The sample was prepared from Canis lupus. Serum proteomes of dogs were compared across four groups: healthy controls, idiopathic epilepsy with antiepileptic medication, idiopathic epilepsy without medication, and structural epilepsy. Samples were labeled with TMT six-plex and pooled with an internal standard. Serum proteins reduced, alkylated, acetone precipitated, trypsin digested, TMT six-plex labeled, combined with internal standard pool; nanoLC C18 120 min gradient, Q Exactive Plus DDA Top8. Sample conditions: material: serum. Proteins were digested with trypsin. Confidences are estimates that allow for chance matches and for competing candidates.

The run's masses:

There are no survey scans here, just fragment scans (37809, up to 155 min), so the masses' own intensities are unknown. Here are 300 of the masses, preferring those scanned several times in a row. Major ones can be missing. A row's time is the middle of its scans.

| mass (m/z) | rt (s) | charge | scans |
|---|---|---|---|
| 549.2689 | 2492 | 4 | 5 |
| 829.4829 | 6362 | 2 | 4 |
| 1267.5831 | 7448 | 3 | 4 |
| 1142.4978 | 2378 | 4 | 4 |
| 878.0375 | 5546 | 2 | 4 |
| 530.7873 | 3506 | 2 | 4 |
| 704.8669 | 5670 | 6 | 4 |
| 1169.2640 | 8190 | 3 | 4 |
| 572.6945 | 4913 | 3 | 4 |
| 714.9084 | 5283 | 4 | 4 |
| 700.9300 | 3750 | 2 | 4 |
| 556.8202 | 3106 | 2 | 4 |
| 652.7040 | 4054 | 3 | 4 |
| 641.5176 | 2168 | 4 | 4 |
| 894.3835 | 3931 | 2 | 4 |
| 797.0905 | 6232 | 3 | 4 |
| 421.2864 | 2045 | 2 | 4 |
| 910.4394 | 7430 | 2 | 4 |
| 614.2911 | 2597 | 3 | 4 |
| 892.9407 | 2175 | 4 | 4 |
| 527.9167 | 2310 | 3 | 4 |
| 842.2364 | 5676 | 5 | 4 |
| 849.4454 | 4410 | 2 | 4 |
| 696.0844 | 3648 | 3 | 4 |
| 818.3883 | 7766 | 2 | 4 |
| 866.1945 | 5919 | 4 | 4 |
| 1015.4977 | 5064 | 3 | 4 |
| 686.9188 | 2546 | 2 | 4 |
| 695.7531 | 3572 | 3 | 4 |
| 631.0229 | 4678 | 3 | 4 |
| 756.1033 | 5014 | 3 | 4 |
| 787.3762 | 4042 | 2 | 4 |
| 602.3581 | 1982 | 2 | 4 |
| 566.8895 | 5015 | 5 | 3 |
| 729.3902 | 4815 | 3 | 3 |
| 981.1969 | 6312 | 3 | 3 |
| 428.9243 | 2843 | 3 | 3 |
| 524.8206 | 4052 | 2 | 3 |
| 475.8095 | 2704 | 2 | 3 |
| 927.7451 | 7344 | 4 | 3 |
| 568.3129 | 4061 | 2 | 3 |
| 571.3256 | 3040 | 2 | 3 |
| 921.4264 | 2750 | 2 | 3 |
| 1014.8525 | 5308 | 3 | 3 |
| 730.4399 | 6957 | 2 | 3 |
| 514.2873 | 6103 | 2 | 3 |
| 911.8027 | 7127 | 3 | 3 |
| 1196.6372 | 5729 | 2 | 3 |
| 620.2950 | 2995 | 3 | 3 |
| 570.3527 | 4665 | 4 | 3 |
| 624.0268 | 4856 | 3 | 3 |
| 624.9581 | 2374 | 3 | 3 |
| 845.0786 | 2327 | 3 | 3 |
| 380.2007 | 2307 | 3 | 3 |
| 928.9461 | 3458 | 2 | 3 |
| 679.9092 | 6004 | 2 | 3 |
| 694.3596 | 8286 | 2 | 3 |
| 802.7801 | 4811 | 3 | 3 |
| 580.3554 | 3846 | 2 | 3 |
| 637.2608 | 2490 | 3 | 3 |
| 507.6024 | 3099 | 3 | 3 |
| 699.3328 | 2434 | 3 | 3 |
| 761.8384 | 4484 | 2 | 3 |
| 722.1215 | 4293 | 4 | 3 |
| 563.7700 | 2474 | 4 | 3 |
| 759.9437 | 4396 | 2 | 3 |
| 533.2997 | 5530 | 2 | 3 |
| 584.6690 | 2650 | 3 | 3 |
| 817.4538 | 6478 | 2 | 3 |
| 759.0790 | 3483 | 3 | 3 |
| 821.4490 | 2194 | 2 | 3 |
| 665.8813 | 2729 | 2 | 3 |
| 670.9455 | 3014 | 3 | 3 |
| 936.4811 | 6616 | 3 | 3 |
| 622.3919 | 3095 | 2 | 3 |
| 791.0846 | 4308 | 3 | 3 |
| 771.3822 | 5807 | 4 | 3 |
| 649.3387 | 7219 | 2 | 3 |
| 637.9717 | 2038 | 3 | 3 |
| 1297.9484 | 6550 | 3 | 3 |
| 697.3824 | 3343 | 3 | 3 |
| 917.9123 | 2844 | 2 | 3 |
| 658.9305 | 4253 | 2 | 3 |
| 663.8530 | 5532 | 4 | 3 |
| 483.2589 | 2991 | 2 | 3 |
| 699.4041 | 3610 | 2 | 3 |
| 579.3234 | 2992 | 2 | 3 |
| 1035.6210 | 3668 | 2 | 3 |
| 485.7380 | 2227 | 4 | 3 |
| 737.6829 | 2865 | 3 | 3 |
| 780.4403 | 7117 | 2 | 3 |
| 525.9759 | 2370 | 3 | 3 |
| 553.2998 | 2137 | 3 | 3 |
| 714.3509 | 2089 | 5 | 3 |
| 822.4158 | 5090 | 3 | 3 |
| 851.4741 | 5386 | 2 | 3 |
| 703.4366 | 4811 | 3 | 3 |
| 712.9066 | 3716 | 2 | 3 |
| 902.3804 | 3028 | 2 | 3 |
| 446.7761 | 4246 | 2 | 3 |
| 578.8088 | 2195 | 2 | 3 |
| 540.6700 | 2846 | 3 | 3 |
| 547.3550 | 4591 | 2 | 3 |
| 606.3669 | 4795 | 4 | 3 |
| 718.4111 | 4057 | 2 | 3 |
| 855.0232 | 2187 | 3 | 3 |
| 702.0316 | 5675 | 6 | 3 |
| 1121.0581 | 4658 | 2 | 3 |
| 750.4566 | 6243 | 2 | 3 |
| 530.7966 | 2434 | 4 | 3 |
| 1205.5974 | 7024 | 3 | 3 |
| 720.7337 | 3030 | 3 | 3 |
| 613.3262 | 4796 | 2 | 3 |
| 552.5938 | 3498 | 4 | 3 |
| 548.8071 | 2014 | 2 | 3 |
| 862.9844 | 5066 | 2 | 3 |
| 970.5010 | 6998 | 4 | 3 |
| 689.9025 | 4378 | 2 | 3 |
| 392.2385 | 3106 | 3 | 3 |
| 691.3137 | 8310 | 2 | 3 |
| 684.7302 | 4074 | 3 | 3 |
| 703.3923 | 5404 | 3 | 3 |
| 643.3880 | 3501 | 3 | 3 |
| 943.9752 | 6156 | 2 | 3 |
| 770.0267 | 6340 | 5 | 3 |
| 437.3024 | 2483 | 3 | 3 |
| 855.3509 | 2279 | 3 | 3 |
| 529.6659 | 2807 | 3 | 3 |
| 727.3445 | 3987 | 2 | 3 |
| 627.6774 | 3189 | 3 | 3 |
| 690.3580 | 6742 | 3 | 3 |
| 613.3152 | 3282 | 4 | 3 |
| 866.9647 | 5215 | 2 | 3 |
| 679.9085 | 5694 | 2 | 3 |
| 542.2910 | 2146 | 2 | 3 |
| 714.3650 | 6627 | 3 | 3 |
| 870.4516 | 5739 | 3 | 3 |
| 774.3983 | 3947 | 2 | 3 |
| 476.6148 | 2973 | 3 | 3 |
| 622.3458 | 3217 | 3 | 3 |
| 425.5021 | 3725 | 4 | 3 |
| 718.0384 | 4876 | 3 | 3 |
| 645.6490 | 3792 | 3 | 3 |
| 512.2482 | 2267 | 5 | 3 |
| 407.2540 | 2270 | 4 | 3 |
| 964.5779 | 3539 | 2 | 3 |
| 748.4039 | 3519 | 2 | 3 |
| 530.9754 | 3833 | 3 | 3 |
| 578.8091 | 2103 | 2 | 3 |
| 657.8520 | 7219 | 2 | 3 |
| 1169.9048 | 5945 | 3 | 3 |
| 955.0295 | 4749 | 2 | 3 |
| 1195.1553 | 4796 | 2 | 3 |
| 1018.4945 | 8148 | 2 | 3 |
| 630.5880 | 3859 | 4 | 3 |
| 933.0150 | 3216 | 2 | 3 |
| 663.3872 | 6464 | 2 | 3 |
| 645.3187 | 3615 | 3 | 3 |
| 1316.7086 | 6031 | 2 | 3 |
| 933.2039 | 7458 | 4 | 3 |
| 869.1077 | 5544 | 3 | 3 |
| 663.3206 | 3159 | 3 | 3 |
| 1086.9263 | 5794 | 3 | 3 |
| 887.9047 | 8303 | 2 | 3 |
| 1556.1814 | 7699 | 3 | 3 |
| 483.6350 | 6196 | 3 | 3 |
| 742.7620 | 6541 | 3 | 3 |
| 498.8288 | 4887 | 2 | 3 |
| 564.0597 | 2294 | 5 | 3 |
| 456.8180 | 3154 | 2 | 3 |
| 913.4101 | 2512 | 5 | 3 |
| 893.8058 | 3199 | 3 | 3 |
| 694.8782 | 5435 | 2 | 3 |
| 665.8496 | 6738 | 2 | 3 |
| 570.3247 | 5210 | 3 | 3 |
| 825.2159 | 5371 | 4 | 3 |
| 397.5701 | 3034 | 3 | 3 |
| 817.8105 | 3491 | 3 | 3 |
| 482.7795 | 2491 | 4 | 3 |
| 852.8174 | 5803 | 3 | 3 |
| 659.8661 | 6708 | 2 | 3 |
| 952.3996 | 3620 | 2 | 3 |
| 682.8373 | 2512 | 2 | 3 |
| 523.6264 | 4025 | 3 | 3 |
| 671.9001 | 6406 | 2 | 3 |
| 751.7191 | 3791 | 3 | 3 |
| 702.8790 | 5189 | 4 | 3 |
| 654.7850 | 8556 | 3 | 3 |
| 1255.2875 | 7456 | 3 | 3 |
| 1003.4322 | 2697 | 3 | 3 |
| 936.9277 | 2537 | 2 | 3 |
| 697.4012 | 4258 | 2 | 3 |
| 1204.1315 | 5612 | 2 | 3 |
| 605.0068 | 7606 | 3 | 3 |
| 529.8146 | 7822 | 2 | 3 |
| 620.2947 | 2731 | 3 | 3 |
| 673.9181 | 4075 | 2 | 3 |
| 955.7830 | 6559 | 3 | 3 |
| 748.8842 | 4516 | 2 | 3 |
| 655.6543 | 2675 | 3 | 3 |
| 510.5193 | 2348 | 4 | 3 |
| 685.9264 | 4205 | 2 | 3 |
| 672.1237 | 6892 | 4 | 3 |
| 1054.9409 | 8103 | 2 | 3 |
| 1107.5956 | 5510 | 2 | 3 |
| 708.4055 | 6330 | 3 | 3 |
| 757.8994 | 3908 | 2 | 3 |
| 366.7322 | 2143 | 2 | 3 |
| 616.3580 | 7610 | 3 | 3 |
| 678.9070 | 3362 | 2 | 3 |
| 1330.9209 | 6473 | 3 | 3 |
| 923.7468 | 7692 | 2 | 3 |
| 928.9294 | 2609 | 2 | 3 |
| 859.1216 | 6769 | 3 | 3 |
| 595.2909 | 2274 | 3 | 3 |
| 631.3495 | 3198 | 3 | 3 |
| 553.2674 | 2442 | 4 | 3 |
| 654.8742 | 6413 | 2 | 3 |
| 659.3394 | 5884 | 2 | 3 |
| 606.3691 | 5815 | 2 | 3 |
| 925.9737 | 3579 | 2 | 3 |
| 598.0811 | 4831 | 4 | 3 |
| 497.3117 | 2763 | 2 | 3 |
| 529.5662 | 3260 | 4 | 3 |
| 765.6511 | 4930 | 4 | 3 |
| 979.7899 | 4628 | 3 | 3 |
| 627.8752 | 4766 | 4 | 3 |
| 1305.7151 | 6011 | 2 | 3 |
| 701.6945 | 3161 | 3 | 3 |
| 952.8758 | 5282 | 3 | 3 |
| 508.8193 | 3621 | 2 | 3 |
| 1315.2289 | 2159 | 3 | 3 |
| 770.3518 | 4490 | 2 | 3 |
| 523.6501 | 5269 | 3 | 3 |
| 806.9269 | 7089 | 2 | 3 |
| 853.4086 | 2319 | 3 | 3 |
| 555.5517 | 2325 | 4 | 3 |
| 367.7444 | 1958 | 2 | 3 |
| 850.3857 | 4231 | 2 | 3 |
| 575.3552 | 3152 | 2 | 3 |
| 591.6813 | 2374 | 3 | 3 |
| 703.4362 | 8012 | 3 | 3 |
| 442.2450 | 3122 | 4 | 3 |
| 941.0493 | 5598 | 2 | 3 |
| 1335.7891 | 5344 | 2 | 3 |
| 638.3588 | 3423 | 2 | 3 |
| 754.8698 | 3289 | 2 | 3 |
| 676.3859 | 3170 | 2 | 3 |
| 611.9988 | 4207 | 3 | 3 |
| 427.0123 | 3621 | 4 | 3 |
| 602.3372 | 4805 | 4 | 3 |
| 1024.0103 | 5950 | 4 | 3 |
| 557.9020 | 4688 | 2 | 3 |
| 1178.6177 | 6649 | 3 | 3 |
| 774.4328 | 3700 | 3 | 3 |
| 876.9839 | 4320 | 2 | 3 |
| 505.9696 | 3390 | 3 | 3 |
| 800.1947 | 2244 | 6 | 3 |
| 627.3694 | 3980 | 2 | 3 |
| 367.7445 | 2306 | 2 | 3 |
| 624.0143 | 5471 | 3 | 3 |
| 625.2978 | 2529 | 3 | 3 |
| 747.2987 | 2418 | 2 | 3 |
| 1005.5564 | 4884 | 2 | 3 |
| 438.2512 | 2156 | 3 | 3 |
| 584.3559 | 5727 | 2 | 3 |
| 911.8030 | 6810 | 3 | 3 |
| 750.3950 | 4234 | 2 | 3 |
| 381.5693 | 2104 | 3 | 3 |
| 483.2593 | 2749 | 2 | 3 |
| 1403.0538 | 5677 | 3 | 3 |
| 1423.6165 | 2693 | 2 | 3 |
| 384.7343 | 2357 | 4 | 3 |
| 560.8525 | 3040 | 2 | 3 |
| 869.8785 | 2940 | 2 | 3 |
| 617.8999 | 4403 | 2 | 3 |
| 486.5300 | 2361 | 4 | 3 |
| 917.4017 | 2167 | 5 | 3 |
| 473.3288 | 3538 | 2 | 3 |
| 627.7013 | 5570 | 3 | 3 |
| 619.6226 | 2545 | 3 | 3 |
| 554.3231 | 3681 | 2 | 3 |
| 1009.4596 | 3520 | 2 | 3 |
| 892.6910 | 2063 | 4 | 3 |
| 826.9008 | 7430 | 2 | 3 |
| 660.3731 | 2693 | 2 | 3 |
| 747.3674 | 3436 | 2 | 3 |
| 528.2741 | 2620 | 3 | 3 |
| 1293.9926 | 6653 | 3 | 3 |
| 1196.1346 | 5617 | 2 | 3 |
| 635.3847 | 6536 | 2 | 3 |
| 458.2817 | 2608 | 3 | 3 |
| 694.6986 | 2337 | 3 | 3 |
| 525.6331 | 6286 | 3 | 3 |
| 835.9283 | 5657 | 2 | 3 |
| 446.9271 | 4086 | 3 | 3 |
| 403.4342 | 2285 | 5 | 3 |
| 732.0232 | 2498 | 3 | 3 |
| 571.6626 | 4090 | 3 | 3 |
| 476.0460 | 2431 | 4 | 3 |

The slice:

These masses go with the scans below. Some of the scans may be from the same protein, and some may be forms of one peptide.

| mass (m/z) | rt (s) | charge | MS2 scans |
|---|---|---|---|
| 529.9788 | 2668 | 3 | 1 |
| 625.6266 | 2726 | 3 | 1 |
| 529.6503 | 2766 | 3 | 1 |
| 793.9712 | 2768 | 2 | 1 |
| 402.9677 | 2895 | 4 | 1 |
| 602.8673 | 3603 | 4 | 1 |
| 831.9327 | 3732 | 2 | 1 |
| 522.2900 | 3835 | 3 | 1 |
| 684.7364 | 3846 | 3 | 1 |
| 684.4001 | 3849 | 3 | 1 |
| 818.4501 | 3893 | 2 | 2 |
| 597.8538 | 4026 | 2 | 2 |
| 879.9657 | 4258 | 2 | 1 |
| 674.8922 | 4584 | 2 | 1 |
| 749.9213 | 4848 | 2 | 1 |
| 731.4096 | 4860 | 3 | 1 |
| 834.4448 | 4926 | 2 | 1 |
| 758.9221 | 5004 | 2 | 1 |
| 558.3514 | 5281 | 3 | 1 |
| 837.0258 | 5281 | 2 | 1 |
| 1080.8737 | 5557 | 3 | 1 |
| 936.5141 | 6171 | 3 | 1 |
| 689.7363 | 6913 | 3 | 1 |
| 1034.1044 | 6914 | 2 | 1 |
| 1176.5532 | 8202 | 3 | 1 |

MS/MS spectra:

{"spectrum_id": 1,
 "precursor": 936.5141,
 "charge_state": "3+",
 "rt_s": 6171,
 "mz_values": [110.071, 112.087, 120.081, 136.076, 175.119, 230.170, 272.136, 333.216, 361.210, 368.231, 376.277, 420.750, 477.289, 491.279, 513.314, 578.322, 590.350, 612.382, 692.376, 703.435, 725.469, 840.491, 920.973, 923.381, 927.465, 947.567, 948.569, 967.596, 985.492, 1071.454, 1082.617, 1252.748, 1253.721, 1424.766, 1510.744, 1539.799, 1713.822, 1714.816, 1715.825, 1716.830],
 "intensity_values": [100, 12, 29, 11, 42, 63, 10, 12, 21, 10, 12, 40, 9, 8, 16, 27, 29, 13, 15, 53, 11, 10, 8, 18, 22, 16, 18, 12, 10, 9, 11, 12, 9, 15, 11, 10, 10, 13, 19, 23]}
Matched peaks: {"175.12": "y_1", "513.31": "y_5", "612.38": "y_6", "725.47": "y_7", "967.60": "y_9", "1082.62": "y_10", "1424.77": "y_14", "1539.80": "y_15", "491.28": "b_3", "590.35": "b_4", "703.44": "b_5", "840.49": "b_6", "420.75": "b_6(2+)", "477.29": "b_7(2+)", "578.32": "b_9(2+)", "692.38": "b_11(2+)", "920.97": "b_16(2+)", "985.49": "b_17(2+)", "368.23": "y_3-NH3", "110.07": "H immonium", "112.09": "R-NH3 immonium", "120.08": "F immonium", "230.17": "tag ion"}
Proposed peptide: (+229.16)-FGGVLHLSDLDGDGLDEIIVGAPLR (prob. 99%)
From: Phosphatidylinositol-glycan-specific phospholipase D (GPLD1, A0A8P0PCS1)

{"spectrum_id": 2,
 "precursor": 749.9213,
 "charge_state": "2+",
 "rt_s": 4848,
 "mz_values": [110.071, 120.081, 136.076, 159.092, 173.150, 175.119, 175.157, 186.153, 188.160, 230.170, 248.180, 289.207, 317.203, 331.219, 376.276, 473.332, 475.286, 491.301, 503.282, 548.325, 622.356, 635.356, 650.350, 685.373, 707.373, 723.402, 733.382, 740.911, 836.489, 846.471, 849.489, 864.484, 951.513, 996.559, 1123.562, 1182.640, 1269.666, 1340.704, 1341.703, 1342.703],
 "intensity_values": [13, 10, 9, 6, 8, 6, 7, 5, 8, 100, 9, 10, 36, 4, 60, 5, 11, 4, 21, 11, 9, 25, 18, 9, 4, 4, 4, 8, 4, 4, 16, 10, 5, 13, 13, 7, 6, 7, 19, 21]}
Matched peaks: {"376.28": "y_1", "491.30": "y_2", "548.33": "y_3", "635.36": "y_4", "849.49": "y_6", "996.56": "y_7", "1182.64": "y_8", "317.20": "b_1", "503.28": "b_2", "650.35": "b_3", "864.48": "b_5", "951.51": "b_6", "1123.56": "b_8", "733.38": "b_4-H2O", "846.47": "b_5-H2O", "289.21": "a_1", "475.29": "a_2", "622.36": "a_3", "836.49": "a_5", "740.91": "prec-H2O(2+)", "120.08": "F immonium", "159.09": "W immonium", "230.17": "tag ion"}
Proposed peptide: (+229.16)-SWFTISGDK(+229.16) (prob. 99%)
From: Phosphatidylinositol-glycan-specific phospholipase D (GPLD1, A0A8P0PCS1)

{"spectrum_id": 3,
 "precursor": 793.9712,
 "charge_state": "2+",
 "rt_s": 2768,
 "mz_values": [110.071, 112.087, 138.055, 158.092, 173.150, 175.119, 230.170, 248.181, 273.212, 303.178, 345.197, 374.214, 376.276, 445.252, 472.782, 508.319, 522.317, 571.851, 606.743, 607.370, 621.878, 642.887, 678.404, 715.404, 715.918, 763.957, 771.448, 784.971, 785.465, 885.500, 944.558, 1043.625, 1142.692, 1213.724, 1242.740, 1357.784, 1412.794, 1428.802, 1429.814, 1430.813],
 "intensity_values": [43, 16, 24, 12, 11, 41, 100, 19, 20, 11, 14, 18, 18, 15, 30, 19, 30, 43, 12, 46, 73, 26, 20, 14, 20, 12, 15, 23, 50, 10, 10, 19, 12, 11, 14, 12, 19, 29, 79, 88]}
Matched peaks: {"175.12": "y_1", "303.18": "y_3", "374.21": "y_4", "445.25": "y_5", "771.45": "y_8", "1242.74": "y_10", "621.88": "y_10(2+)", "345.20": "b_1", "944.56": "b_4", "1043.63": "b_5", "522.32": "b_5(2+)", "1142.69": "b_6", "571.85": "b_6(2+)", "1213.72": "b_7", "607.37": "b_7(2+)", "642.89": "b_8(2+)", "678.40": "b_9(2+)", "158.09": "y_1-NH3", "784.97": "prec-H2O(2+)", "785.47": "prec-NH3(2+)", "112.09": "R-NH3 immonium", "230.17": "tag ion"}
Proposed peptide: (+229.16)-DK(+229.16)NQVVAAAGR (prob. 99%)
From: Phosphatidylinositol-glycan-specific phospholipase D (GPLD1, A0A8P0PCS1)

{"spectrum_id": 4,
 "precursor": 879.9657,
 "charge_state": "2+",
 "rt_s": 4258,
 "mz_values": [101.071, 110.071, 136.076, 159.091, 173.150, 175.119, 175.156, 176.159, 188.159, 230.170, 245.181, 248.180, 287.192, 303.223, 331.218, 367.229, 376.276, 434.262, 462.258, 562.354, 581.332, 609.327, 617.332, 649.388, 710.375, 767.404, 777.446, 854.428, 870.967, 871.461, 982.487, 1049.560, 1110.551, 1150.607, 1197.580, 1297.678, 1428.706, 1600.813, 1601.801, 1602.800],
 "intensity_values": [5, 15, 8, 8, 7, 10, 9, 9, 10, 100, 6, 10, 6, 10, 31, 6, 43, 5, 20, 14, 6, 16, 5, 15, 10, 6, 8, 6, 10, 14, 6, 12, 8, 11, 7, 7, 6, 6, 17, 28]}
Matched peaks: {"376.28": "y_1", "562.35": "y_2", "649.39": "y_3", "777.45": "y_4", "1049.56": "y_7", "1150.61": "y_8", "1297.68": "y_9", "1428.71": "y_10", "331.22": "b_1", "462.26": "b_2", "609.33": "b_3", "710.38": "b_4", "767.40": "b_5", "854.43": "b_6", "982.49": "b_7", "1110.55": "b_8", "1197.58": "b_9", "303.22": "a_1", "434.26": "a_2", "581.33": "a_3", "870.97": "prec-H2O(2+)", "871.46": "prec-NH3(2+)", "101.07": "Q immonium", "159.09": "W immonium", "230.17": "tag ion"}
Proposed peptide: (+229.16)-TMFTGSQQSWK(+229.16) (prob. 99%)
From: Phosphatidylinositol-glycan-specific phospholipase D (GPLD1, A0A8P0PCS1)

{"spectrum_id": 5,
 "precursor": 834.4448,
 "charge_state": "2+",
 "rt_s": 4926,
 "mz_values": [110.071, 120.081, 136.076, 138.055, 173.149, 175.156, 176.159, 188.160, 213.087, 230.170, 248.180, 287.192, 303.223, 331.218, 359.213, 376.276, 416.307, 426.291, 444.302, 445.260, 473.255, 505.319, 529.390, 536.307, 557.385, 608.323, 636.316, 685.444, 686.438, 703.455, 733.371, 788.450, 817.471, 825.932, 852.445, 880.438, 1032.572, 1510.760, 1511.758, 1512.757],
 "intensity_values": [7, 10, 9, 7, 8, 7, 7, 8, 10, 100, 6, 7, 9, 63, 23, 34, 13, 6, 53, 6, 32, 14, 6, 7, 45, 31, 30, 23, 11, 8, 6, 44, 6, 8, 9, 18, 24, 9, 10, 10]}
Matched peaks: {"376.28": "y_1", "505.32": "y_2", "788.45": "y_4", "1032.57": "y_6", "359.21": "b_1", "473.26": "b_2", "636.32": "b_3", "733.37": "b_4", "880.44": "b_5", "331.22": "a_1", "445.26": "a_2", "608.32": "a_3", "852.45": "a_5", "825.93": "prec-NH3(2+)", "120.08": "F immonium", "136.08": "Y immonium", "230.17": "tag ion"}
Proposed peptide: (+229.16)-ENYPFPWEK(+229.16) (prob. 99%)
From: Phosphatidylinositol-glycan-specific phospholipase D (GPLD1, A0A8P0PCS1)

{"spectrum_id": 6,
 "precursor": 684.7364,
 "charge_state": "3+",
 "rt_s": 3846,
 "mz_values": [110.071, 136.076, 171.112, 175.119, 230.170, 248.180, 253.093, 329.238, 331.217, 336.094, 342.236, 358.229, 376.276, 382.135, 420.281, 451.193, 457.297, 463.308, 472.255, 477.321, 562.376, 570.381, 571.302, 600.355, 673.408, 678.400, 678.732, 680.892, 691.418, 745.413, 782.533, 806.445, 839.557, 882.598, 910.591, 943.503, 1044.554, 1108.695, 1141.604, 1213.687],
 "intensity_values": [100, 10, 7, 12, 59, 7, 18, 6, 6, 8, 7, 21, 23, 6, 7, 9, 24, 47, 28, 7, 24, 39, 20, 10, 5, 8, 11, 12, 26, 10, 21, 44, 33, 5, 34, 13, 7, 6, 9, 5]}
Matched peaks: {"376.28": "y_1", "463.31": "y_2", "562.38": "y_3", "691.42": "y_4", "806.45": "y_5", "943.50": "y_6", "472.26": "y_6(2+)", "1044.55": "y_7", "1141.60": "y_8", "571.30": "y_8(2+)", "358.23": "b_1", "457.30": "b_2", "570.38": "b_3", "782.53": "b_5", "839.56": "b_6", "910.59": "b_7", "1108.70": "b_9", "680.89": "b_11(2+)", "745.41": "b_12(2+)", "673.41": "y_4-H2O", "882.60": "a_7", "678.40": "prec-H2O(3+)", "678.73": "prec-NH3(3+)", "253.09": "int HD", "382.14": "int HDE", "451.19": "int PTHD", "110.07": "H immonium", "230.17": "tag ion"}
Proposed peptide: (+229.16)-QVLLVGAPTHDEVSK(+229.16) at M+1 (prob. 99%)
From: Phosphatidylinositol-glycan-specific phospholipase D (GPLD1, A0A8P0PCS1)

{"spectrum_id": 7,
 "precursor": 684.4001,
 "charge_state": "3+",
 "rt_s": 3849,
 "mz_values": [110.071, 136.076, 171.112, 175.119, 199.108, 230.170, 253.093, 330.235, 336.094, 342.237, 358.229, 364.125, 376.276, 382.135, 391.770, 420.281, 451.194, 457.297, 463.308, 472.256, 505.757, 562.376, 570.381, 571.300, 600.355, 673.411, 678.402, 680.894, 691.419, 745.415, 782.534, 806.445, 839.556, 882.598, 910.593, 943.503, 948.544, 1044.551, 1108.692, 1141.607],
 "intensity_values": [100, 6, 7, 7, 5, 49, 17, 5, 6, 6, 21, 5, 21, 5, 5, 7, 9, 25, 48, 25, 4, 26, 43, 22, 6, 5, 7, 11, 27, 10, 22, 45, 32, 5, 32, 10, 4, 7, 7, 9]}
Matched peaks: {"376.28": "y_1", "463.31": "y_2", "562.38": "y_3", "691.42": "y_4", "806.45": "y_5", "943.50": "y_6", "472.26": "y_6(2+)", "1044.55": "y_7", "1141.61": "y_8", "358.23": "b_1", "457.30": "b_2", "570.38": "b_3", "782.53": "b_5", "839.56": "b_6", "910.59": "b_7", "1108.69": "b_9", "680.89": "b_11(2+)", "745.42": "b_12(2+)", "673.41": "y_4-H2O", "330.24": "a_1", "882.60": "a_7", "678.40": "prec-H2O(3+)", "171.11": "int PT-CO", "199.11": "int PT", "253.09": "int HD", "364.13": "int HDE-H2O", "382.14": "int HDE", "451.19": "int PTHD", "110.07": "H immonium", "230.17": "tag ion"}
Proposed peptide: (+229.16)-QVLLVGAPTHDEVSK(+229.16) (prob. 99%)
From: Phosphatidylinositol-glycan-specific phospholipase D (GPLD1, A0A8P0PCS1)

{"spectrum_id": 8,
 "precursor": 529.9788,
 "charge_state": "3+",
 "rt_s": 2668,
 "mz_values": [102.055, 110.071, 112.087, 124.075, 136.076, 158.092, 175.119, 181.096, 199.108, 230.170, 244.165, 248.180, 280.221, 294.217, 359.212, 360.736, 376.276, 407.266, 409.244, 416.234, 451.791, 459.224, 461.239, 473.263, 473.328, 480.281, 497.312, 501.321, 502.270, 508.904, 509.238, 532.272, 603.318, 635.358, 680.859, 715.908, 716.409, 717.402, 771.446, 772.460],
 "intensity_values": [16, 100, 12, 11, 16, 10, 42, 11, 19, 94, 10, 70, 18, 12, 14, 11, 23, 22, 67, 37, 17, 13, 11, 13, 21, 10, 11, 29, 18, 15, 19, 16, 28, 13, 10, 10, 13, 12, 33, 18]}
Matched peaks: none made
Proposed peptide: unknown

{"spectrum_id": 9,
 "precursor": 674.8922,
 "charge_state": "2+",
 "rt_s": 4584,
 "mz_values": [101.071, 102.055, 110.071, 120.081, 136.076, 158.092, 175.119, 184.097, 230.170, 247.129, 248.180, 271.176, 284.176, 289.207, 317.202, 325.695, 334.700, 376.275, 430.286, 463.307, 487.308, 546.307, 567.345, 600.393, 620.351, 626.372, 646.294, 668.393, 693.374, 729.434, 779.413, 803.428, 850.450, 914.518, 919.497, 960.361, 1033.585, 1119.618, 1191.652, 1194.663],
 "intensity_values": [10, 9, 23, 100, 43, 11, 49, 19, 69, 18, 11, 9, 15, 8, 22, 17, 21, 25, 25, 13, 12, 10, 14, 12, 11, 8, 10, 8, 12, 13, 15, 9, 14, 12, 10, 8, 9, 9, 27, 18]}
Matched peaks: {"175.12": "y_1", "620.35": "y_5", "919.50": "y_8", "317.20": "b_1", "430.29": "b_2", "487.31": "b_3", "600.39": "b_4", "729.43": "b_5", "914.52": "b_7", "158.09": "y_1-NH3", "271.18": "y_2-NH3", "289.21": "a_1", "101.07": "Q immonium", "102.06": "E immonium", "120.08": "F immonium", "230.17": "tag ion"}
Proposed peptide: (+229.16)-SLGIEQGFLR (prob. 99%)
From: Phosphatidylinositol-glycan-specific phospholipase D (GPLD1, A0A8P0PCS1)

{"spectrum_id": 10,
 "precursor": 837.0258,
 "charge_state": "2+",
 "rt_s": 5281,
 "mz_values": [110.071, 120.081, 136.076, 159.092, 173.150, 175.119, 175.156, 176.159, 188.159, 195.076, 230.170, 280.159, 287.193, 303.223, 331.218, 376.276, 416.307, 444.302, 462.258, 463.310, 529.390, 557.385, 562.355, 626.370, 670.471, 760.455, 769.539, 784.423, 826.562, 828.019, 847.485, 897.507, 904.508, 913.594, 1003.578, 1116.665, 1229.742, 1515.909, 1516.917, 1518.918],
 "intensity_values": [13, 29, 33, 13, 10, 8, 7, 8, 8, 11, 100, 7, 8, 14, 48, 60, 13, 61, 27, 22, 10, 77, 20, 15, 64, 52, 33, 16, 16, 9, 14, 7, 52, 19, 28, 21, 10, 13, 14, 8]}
Matched peaks: {"376.28": "y_1", "562.36": "y_2", "760.46": "y_4", "847.49": "y_5", "904.51": "y_6", "1003.58": "y_7", "1116.67": "y_8", "1229.74": "y_9", "331.22": "b_1", "444.30": "b_2", "557.39": "b_3", "670.47": "b_4", "769.54": "b_5", "826.56": "b_6", "913.59": "b_7", "303.22": "a_1", "416.31": "a_2", "529.39": "a_3", "828.02": "prec-H2O(2+)", "159.09": "W immonium", "230.17": "tag ion"}
Proposed peptide: (+229.16)-TLLLVGSPTWK(+229.16) (prob. 99%)
From: Phosphatidylinositol-glycan-specific phospholipase D (GPLD1, A0A8P0PCS1)

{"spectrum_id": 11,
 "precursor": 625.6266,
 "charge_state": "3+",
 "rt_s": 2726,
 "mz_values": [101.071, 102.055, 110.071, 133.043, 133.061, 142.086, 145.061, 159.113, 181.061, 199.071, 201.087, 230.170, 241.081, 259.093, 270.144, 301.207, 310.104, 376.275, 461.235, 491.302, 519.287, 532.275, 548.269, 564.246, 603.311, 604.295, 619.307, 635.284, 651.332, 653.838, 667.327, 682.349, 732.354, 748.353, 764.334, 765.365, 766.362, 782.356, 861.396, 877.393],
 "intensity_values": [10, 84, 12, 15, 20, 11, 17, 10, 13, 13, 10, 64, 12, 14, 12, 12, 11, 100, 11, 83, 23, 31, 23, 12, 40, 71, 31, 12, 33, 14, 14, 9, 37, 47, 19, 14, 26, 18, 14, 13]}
Matched peaks: none made
Proposed peptide: unassigned

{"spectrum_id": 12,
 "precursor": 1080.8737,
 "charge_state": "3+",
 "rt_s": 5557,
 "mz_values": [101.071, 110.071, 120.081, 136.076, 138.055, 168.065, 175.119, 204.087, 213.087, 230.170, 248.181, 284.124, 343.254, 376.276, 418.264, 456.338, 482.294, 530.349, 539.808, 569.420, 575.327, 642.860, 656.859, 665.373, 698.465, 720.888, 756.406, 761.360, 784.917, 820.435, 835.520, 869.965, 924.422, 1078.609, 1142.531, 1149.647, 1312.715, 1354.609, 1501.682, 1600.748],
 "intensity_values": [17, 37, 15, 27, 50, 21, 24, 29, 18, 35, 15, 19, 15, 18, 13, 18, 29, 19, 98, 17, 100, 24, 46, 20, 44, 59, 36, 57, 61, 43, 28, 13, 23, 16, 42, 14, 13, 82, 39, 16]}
Matched peaks: {"175.12": "y_1", "761.36": "y_6", "924.42": "y_7", "1142.53": "y_9", "1354.61": "y_11", "1501.68": "y_12", "1600.75": "y_13", "343.25": "b_1", "456.34": "b_2", "569.42": "b_3", "698.47": "b_4", "835.52": "b_5", "418.26": "b_5(2+)", "482.29": "b_6(2+)", "1078.61": "b_7", "539.81": "b_7(2+)", "1149.65": "b_8", "575.33": "b_8(2+)", "1312.72": "b_9", "656.86": "b_9(2+)", "720.89": "b_10(2+)", "756.41": "b_11(2+)", "784.92": "b_12(2+)", "820.44": "b_13(2+)", "869.97": "b_14(2+)", "213.09": "int PD", "284.12": "int PDA", "101.07": "Q immonium", "110.07": "H immonium", "120.08": "F immonium", "136.08": "Y immonium", "230.17": "tag ion"}
Proposed peptide: (+229.16)-LLLEHQDAYQAGAVFPDAFYPSIC(+57.02)ER at M+1 (prob. 99%)
From: Phosphatidylinositol-glycan-specific phospholipase D (GPLD1, A0A8P0PCS1)

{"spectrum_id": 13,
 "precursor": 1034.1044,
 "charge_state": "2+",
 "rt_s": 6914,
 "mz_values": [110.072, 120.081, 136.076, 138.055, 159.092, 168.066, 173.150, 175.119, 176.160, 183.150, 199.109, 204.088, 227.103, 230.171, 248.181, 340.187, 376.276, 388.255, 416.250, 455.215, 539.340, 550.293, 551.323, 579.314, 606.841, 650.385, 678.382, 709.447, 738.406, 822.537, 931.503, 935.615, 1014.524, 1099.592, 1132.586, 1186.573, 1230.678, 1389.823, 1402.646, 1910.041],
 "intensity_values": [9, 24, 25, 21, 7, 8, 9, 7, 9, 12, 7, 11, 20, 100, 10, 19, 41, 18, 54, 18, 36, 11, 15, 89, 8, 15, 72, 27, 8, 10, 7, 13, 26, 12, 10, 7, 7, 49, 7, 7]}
Matched peaks: {"376.28": "y_1", "539.34": "y_2", "709.45": "y_4", "822.54": "y_5", "935.62": "y_6", "1389.82": "y_10", "416.25": "b_1", "579.31": "b_2", "678.38": "b_3", "1132.59": "b_7", "388.26": "a_1", "551.32": "a_2", "650.39": "a_3", "340.19": "int PIE", "455.22": "int PIED", "136.08": "Y immonium", "159.09": "W immonium", "230.17": "tag ion"}
Proposed peptide: (+229.16)-WYVPIEDLLGIYK(+229.16) (prob. 99%)
From: Phosphatidylinositol-glycan-specific phospholipase D (GPLD1, A0A8P0PCS1)

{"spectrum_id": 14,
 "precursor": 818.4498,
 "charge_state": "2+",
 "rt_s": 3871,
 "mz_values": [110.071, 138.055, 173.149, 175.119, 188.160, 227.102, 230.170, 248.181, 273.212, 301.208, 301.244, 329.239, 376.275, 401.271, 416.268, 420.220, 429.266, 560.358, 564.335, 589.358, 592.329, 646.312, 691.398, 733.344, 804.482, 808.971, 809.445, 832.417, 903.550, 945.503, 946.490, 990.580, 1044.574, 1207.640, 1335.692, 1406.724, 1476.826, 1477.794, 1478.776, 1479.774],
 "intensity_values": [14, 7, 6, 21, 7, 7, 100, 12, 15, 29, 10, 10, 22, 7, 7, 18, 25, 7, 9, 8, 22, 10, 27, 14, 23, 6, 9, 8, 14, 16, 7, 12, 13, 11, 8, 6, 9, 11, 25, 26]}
Matched peaks: {"175.12": "y_1", "420.22": "y_4", "646.31": "y_6", "733.34": "y_7", "832.42": "y_8", "945.50": "y_9", "1044.57": "y_10", "1207.64": "y_11", "1335.69": "y_12", "301.21": "b_1", "429.27": "b_2", "592.33": "b_3", "691.40": "b_4", "804.48": "b_5", "903.55": "b_6", "990.58": "b_7", "273.21": "a_1", "401.27": "a_2", "564.34": "a_3", "809.45": "prec-H2O(2+)", "227.10": "int PE", "230.17": "tag ion"}
Proposed peptide: (+229.16)-AQYVLVSPEASSR (prob. 99%)
From: Phosphatidylinositol-glycan-specific phospholipase D (GPLD1, A0A8P0PCS1)

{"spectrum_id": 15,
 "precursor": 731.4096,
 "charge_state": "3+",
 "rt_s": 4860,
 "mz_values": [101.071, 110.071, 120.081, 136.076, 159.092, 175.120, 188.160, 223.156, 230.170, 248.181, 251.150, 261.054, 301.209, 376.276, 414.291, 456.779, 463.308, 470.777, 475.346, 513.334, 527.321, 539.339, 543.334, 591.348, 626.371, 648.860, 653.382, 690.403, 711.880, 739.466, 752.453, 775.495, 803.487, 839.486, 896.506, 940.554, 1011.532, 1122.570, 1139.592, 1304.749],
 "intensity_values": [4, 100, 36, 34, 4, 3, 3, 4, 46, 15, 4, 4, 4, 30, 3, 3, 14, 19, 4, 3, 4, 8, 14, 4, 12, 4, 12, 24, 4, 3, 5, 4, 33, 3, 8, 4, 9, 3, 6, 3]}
Matched peaks: {"376.28": "y_1", "539.34": "y_2", "653.38": "y_3", "752.45": "y_4", "839.49": "y_5", "896.51": "y_6", "1011.53": "y_7", "1139.59": "y_8", "301.21": "b_1", "414.29": "b_2", "543.33": "b_3", "690.40": "b_4", "803.49": "b_5", "940.55": "b_6", "470.78": "b_6(2+)", "527.32": "b_7(2+)", "591.35": "b_8(2+)", "648.86": "b_9(2+)", "1122.57": "y_8-NH3", "711.88": "b_11-H2O(2+)", "775.50": "a_5", "223.16": "int LH-CO", "251.15": "int LH", "101.07": "Q immonium", "110.07": "H immonium", "120.08": "F immonium", "136.08": "Y immonium", "230.17": "tag ion"}
Proposed peptide: (+229.16)-ALEFLHLQDGSVNYK(+229.16) (prob. 99%)
From: Phosphatidylinositol-glycan-specific phospholipase D (GPLD1, A0A8P0PCS1)

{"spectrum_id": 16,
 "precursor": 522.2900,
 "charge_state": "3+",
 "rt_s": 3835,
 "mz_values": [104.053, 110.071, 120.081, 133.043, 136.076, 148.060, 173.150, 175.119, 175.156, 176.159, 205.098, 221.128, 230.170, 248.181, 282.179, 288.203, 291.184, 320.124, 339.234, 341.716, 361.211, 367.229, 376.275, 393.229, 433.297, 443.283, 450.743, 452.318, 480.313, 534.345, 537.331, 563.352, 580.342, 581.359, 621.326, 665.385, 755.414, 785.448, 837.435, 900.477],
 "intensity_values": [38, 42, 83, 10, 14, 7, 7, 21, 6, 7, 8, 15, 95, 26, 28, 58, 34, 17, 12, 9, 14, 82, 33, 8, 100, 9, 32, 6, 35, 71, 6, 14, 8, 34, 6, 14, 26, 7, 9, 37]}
Matched peaks: {"376.28": "y_1", "433.30": "y_2", "534.35": "y_3", "665.39": "y_4", "837.44": "y_6", "367.23": "b_1", "480.31": "b_2", "581.36": "b_3", "291.18": "b_3(2+)", "785.45": "b_5", "393.23": "b_5(2+)", "900.48": "b_6", "450.74": "b_6(2+)", "563.35": "b_3-H2O", "282.18": "b_3-H2O(2+)", "339.23": "a_1", "452.32": "a_2", "205.10": "int FG", "320.12": "int FGD", "104.05": "M immonium", "110.07": "H immonium", "120.08": "F immonium", "230.17": "tag ion"}
Proposed peptide: (+229.16)-HITFGDMTGK(+229.16) (prob. 99%)
From: Phosphatidylinositol-glycan-specific phospholipase D (GPLD1, A0A8P0PCS1)

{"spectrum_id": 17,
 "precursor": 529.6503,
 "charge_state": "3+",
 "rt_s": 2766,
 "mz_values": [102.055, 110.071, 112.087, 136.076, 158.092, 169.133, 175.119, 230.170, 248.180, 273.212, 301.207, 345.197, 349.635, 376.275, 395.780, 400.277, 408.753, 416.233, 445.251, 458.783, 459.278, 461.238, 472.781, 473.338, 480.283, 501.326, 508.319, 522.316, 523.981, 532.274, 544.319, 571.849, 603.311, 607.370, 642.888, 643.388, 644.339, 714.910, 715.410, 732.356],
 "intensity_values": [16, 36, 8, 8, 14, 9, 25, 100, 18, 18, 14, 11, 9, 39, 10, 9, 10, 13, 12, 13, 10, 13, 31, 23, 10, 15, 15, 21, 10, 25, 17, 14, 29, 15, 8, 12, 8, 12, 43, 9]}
The same neutral mass as scan 3, at another charge and at about the same time. Recurring here: that scan's b_1, b_5(2+), b_6(2+), b_7(2+), b_8(2+), y_1 and y_5.
Matched peaks: {"175.12": "y_1", "445.25": "y_5", "544.32": "y_6", "643.39": "y_7", "345.20": "b_1", "408.75": "b_3(2+)", "472.78": "b_4(2+)", "522.32": "b_5(2+)", "571.85": "b_6(2+)", "607.37": "b_7(2+)", "642.89": "b_8(2+)", "158.09": "y_1-NH3", "112.09": "R-NH3 immonium", "230.17": "tag ion"}
Proposed peptide: (+229.16)-DK(+229.16)NQVVAAAGR (prob. 99%)
From: Phosphatidylinositol-glycan-specific phospholipase D (GPLD1, A0A8P0PCS1)

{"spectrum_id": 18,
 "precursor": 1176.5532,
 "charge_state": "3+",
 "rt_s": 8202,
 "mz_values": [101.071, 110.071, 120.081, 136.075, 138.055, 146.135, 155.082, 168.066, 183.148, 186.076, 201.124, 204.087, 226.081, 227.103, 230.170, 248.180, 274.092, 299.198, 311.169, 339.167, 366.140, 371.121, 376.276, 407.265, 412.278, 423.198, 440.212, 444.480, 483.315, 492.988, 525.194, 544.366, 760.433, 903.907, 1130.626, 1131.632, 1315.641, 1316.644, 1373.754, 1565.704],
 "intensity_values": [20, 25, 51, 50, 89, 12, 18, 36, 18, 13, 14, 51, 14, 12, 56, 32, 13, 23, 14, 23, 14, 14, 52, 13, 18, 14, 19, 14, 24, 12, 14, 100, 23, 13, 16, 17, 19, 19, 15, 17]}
Matched peaks: none made
Proposed peptide: no reliable match

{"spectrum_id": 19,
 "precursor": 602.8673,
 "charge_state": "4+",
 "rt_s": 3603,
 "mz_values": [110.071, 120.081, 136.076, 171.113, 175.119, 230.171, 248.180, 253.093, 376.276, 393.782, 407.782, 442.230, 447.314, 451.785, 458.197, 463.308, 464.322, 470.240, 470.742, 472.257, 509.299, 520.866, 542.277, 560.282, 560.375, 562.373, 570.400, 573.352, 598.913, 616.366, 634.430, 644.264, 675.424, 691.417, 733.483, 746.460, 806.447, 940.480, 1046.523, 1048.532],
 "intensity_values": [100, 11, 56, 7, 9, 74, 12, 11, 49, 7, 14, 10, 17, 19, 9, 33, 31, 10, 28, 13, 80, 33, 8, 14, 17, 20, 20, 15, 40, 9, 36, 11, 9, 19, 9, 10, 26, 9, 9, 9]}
Compared with scan 7, the neutral mass is about 357.26 Da heavier. Recurring here: that scan's y_1, y_2, y_3, y_4, y_5 and y_6(2+).
Matched peaks: {"376.28": "y_1", "463.31": "y_2", "562.37": "y_3", "691.42": "y_4", "806.45": "y_5", "472.26": "y_6(2+)", "407.78": "b_3(2+)", "464.32": "b_4(2+)", "520.87": "b_5(2+)", "570.40": "b_6(2+)", "598.91": "b_7(2+)", "634.43": "b_8(2+)", "733.48": "b_10(2+)", "573.35": "b_12(3+)", "616.37": "b_13(3+)", "253.09": "int HD", "110.07": "H immonium", "230.17": "tag ion"}
Proposed peptide: (+229.16)-K(+229.16)QVLLVGAPTHDEVSK(+229.16) (prob. 99%)
From: Phosphatidylinositol-glycan-specific phospholipase D (GPLD1, A0A8P0PCS1)

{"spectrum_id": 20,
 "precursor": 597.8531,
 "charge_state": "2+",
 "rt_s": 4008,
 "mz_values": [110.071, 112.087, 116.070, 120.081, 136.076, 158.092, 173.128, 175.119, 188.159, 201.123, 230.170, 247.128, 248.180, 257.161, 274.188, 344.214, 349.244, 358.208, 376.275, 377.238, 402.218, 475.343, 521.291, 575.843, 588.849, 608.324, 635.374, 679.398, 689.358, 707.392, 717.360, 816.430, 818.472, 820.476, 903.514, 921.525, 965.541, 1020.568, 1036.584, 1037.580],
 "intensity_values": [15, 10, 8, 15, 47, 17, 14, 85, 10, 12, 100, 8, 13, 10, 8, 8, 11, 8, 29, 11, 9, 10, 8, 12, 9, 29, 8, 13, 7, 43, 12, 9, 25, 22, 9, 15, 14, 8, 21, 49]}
Matched peaks: {"175.12": "y_1", "274.19": "y_2", "818.47": "y_8", "377.24": "b_1", "521.29": "b_3", "608.32": "b_4", "707.39": "b_5", "820.48": "b_6", "921.53": "b_7", "158.09": "y_1-NH3", "257.16": "y_2-NH3", "358.21": "y_3-NH3", "903.51": "b_7-H2O", "349.24": "a_1", "679.40": "a_5", "588.85": "prec-H2O(2+)", "173.13": "int TV-CO", "201.12": "int TV", "112.09": "R-NH3 immonium", "120.08": "F immonium", "230.17": "tag ion"}
Proposed peptide: (+229.16)-FGSSVITVR (prob. 99%)
From: Phosphatidylinositol-glycan-specific phospholipase D (GPLD1, A0A8P0PCS1)

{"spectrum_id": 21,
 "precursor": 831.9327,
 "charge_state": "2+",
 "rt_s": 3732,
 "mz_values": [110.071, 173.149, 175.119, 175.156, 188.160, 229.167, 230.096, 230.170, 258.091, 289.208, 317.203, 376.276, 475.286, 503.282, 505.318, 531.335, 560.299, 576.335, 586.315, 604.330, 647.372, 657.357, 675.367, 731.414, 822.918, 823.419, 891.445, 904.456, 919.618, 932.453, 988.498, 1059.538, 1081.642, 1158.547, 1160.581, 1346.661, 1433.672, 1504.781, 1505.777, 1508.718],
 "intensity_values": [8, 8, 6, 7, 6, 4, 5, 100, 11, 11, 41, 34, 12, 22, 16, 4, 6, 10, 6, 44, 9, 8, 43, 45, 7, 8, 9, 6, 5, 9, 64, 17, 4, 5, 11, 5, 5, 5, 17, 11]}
Matched peaks: {"376.28": "y_1", "505.32": "y_2", "731.41": "y_4", "891.45": "y_5", "988.50": "y_6", "1059.54": "y_7", "1160.58": "y_8", "1346.66": "y_9", "317.20": "b_1", "503.28": "b_2", "604.33": "b_3", "675.37": "b_4", "932.45": "b_6", "1158.55": "b_8", "586.32": "b_3-H2O", "657.36": "b_4-H2O", "289.21": "a_1", "475.29": "a_2", "576.34": "a_3", "647.37": "a_4", "904.46": "a_6", "823.42": "prec-NH3(2+)", "230.10": "int PC(+57.02)-CO", "258.09": "int PC(+57.02)", "230.17": "tag ion"}
Proposed peptide: (+229.16)-SWTAPC(+57.02)PEEK(+229.16) (prob. 99%)
From: Phosphatidylinositol-glycan-specific phospholipase D (GPLD1, A0A8P0PCS1)

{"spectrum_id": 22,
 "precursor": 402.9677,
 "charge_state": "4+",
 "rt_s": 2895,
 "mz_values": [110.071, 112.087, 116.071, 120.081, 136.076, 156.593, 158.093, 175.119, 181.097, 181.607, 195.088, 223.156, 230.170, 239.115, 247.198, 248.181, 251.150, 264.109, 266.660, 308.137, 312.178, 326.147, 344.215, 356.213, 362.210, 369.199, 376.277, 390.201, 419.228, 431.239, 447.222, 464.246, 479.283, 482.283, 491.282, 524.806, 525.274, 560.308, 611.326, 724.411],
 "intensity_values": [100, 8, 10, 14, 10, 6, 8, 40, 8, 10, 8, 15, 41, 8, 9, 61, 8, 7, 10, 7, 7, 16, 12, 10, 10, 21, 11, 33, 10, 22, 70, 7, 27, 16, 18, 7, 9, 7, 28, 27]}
Matched peaks: {"175.12": "y_1", "312.18": "y_2", "156.59": "y_2(2+)", "369.20": "y_3", "482.28": "y_4", "611.33": "y_5", "724.41": "y_6", "431.24": "y_7(2+)", "525.27": "y_9(2+)", "390.20": "b_1", "447.22": "b_2", "560.31": "b_3", "158.09": "y_1-NH3", "362.21": "a_1", "419.23": "a_2", "195.09": "int GH", "223.16": "int HI-CO", "239.12": "int TH", "251.15": "int HI", "308.14": "int STH-H2O", "326.15": "int STH", "110.07": "H immonium", "112.09": "R-NH3 immonium", "230.17": "tag ion"}
Proposed peptide: (+229.16)-C(+57.02)GISTHIEIGHR (prob. 99%)
From: Phosphatidylinositol-glycan-specific phospholipase D (GPLD1, A0A8P0PCS1)

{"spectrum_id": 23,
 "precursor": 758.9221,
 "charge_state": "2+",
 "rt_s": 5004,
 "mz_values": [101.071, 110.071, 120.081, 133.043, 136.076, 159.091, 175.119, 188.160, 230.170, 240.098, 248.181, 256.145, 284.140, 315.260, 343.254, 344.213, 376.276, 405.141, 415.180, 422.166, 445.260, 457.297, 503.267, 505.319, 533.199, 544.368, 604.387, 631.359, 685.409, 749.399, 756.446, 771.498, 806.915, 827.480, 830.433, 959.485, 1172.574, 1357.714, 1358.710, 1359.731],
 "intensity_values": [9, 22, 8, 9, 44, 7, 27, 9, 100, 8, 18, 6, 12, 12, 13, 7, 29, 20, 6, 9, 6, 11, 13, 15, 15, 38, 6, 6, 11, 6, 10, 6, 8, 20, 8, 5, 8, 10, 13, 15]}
Matched peaks: {"175.12": "y_1", "830.43": "y_7", "959.49": "y_8", "343.25": "b_1", "457.30": "b_2", "685.41": "b_4", "756.45": "b_5", "827.48": "b_6", "315.26": "a_1", "415.18": "int PWM", "159.09": "W immonium", "230.17": "tag ion"}
Proposed peptide: (+229.16)-LNVEAAPWMVR at M+2 (prob. 99%)
From: Phosphatidylinositol-glycan-specific phospholipase D (GPLD1, A0A8P0PCS1)

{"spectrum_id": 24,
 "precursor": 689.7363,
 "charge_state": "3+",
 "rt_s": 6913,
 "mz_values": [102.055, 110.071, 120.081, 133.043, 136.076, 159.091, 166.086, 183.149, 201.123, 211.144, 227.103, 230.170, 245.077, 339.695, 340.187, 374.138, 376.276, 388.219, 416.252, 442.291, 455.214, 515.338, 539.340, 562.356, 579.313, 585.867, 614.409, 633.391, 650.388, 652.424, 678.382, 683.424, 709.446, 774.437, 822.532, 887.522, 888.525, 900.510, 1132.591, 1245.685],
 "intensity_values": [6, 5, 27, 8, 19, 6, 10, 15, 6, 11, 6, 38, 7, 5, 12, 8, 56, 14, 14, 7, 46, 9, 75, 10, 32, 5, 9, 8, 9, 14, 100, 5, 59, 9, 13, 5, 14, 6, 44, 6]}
The same neutral mass as scan 13, in a different charge state and at about the same time. The peaks in common include scan 13's b_1, b_2, b_3, b_7, y_1, y_2, y_4 and y_5.
Matched peaks: {"376.28": "y_1", "539.34": "y_2", "652.42": "y_3", "709.45": "y_4", "822.53": "y_5", "416.25": "b_1", "579.31": "b_2", "678.38": "b_3", "888.53": "b_5", "1132.59": "b_7", "1245.69": "b_8", "650.39": "a_3", "183.15": "int PI-CO", "211.14": "int PI", "245.08": "int ED", "340.19": "int PIE", "455.21": "int PIED", "102.06": "E immonium", "136.08": "Y immonium", "159.09": "W immonium", "230.17": "tag ion"}
Proposed peptide: (+229.16)-WYVPIEDLLGIYK(+229.16) (prob. 99%)
From: Phosphatidylinositol-glycan-specific phospholipase D (GPLD1, A0A8P0PCS1)

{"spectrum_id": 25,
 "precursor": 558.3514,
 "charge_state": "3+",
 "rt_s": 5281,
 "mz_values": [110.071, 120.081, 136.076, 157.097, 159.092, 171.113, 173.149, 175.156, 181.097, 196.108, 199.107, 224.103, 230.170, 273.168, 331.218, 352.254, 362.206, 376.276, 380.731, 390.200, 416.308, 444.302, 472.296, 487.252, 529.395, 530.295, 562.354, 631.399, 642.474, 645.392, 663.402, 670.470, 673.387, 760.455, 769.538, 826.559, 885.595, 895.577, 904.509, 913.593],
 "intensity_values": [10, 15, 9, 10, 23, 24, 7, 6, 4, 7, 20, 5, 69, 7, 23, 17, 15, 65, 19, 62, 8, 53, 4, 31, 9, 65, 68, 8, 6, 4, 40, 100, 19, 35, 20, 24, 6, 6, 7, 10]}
The same neutral mass as scan 10, at another charge and at about the same time. Shared peaks include that scan's b_4, b_5, b_6, b_7, y_1, y_2, y_4 and y_6.
Matched peaks: {"376.28": "y_1", "562.35": "y_2", "663.40": "y_3", "760.46": "y_4", "380.73": "y_4(2+)", "904.51": "y_6", "331.22": "b_1", "444.30": "b_2", "670.47": "b_4", "769.54": "b_5", "826.56": "b_6", "913.59": "b_7", "273.17": "y_2-NH3(2+)", "645.39": "y_3-H2O", "895.58": "b_7-H2O", "416.31": "a_2", "529.40": "a_3", "642.47": "a_4", "885.60": "a_7", "157.10": "int VG", "171.11": "int PT-CO", "181.10": "int PT-H2O", "199.11": "int PT", "159.09": "W immonium", "230.17": "tag ion"}
Proposed peptide: (+229.16)-TLLLVGSPTWK(+229.16) (prob. 99%)
From: Phosphatidylinositol-glycan-specific phospholipase D (GPLD1, A0A8P0PCS1)

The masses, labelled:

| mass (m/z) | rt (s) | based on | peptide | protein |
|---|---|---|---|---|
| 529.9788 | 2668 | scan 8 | unknown | - |
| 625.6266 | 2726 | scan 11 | unknown | - |
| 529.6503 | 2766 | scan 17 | (+229.16)-DK(+229.16)NQVVAAAGR | GPLD1 |
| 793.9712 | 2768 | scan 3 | (+229.16)-DK(+229.16)NQVVAAAGR | GPLD1 |
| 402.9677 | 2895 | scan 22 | (+229.16)-C(+57.02)GISTHIEIGHR | GPLD1 |
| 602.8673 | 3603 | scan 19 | (+229.16)-K(+229.16)QVLLVGAPTHDEVSK(+229.16) | GPLD1 |
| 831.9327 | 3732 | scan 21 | (+229.16)-SWTAPC(+57.02)PEEK(+229.16) | GPLD1 |
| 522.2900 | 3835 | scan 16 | (+229.16)-HITFGDMTGK(+229.16) | GPLD1 |
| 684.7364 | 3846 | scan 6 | (+229.16)-QVLLVGAPTHDEVSK(+229.16) at M+1 | GPLD1 |
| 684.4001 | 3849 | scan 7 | (+229.16)-QVLLVGAPTHDEVSK(+229.16) | GPLD1 |
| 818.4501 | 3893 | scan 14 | (+229.16)-AQYVLVSPEASSR | GPLD1 |
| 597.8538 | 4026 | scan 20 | (+229.16)-FGSSVITVR | GPLD1 |
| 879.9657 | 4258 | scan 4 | (+229.16)-TMFTGSQQSWK(+229.16) | GPLD1 |
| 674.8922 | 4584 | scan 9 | (+229.16)-SLGIEQGFLR | GPLD1 |
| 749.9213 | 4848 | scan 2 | (+229.16)-SWFTISGDK(+229.16) | GPLD1 |
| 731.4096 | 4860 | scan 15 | (+229.16)-ALEFLHLQDGSVNYK(+229.16) | GPLD1 |
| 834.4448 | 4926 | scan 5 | (+229.16)-ENYPFPWEK(+229.16) | GPLD1 |
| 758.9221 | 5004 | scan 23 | (+229.16)-LNVEAAPWMVR at M+2 | GPLD1 |
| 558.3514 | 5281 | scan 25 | (+229.16)-TLLLVGSPTWK(+229.16) | GPLD1 |
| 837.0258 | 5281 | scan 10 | (+229.16)-TLLLVGSPTWK(+229.16) | GPLD1 |
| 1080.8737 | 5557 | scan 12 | (+229.16)-LLLEHQDAYQAGAVFPDAFYPSIC(+57.02)ER at M+1 | GPLD1 |
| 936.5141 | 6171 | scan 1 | (+229.16)-FGGVLHLSDLDGDGLDEIIVGAPLR | GPLD1 |
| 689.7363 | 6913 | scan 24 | (+229.16)-WYVPIEDLLGIYK(+229.16) | GPLD1 |
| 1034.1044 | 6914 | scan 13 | (+229.16)-WYVPIEDLLGIYK(+229.16) | GPLD1 |
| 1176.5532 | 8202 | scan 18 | unknown | - |

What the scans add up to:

- Scans 1, 2, 3, 4, 5, 6, 7, 9, 10, 12, 13, 14, 15, 16, 17, 19, 20, 21, 22, 23, 24 and 25: 18 peptides of Phosphatidylinositol-glycan-specific phospholipase D (GPLD1, A0A8P0PCS1). These scans cover residues 27-53, 55-80, 105-113, 137-146, 185-197, 355-365, 564-574, 595-605, 636-644, 665-680, 720-744, 767-776, 779-810 and 813-823 of its 842 residues.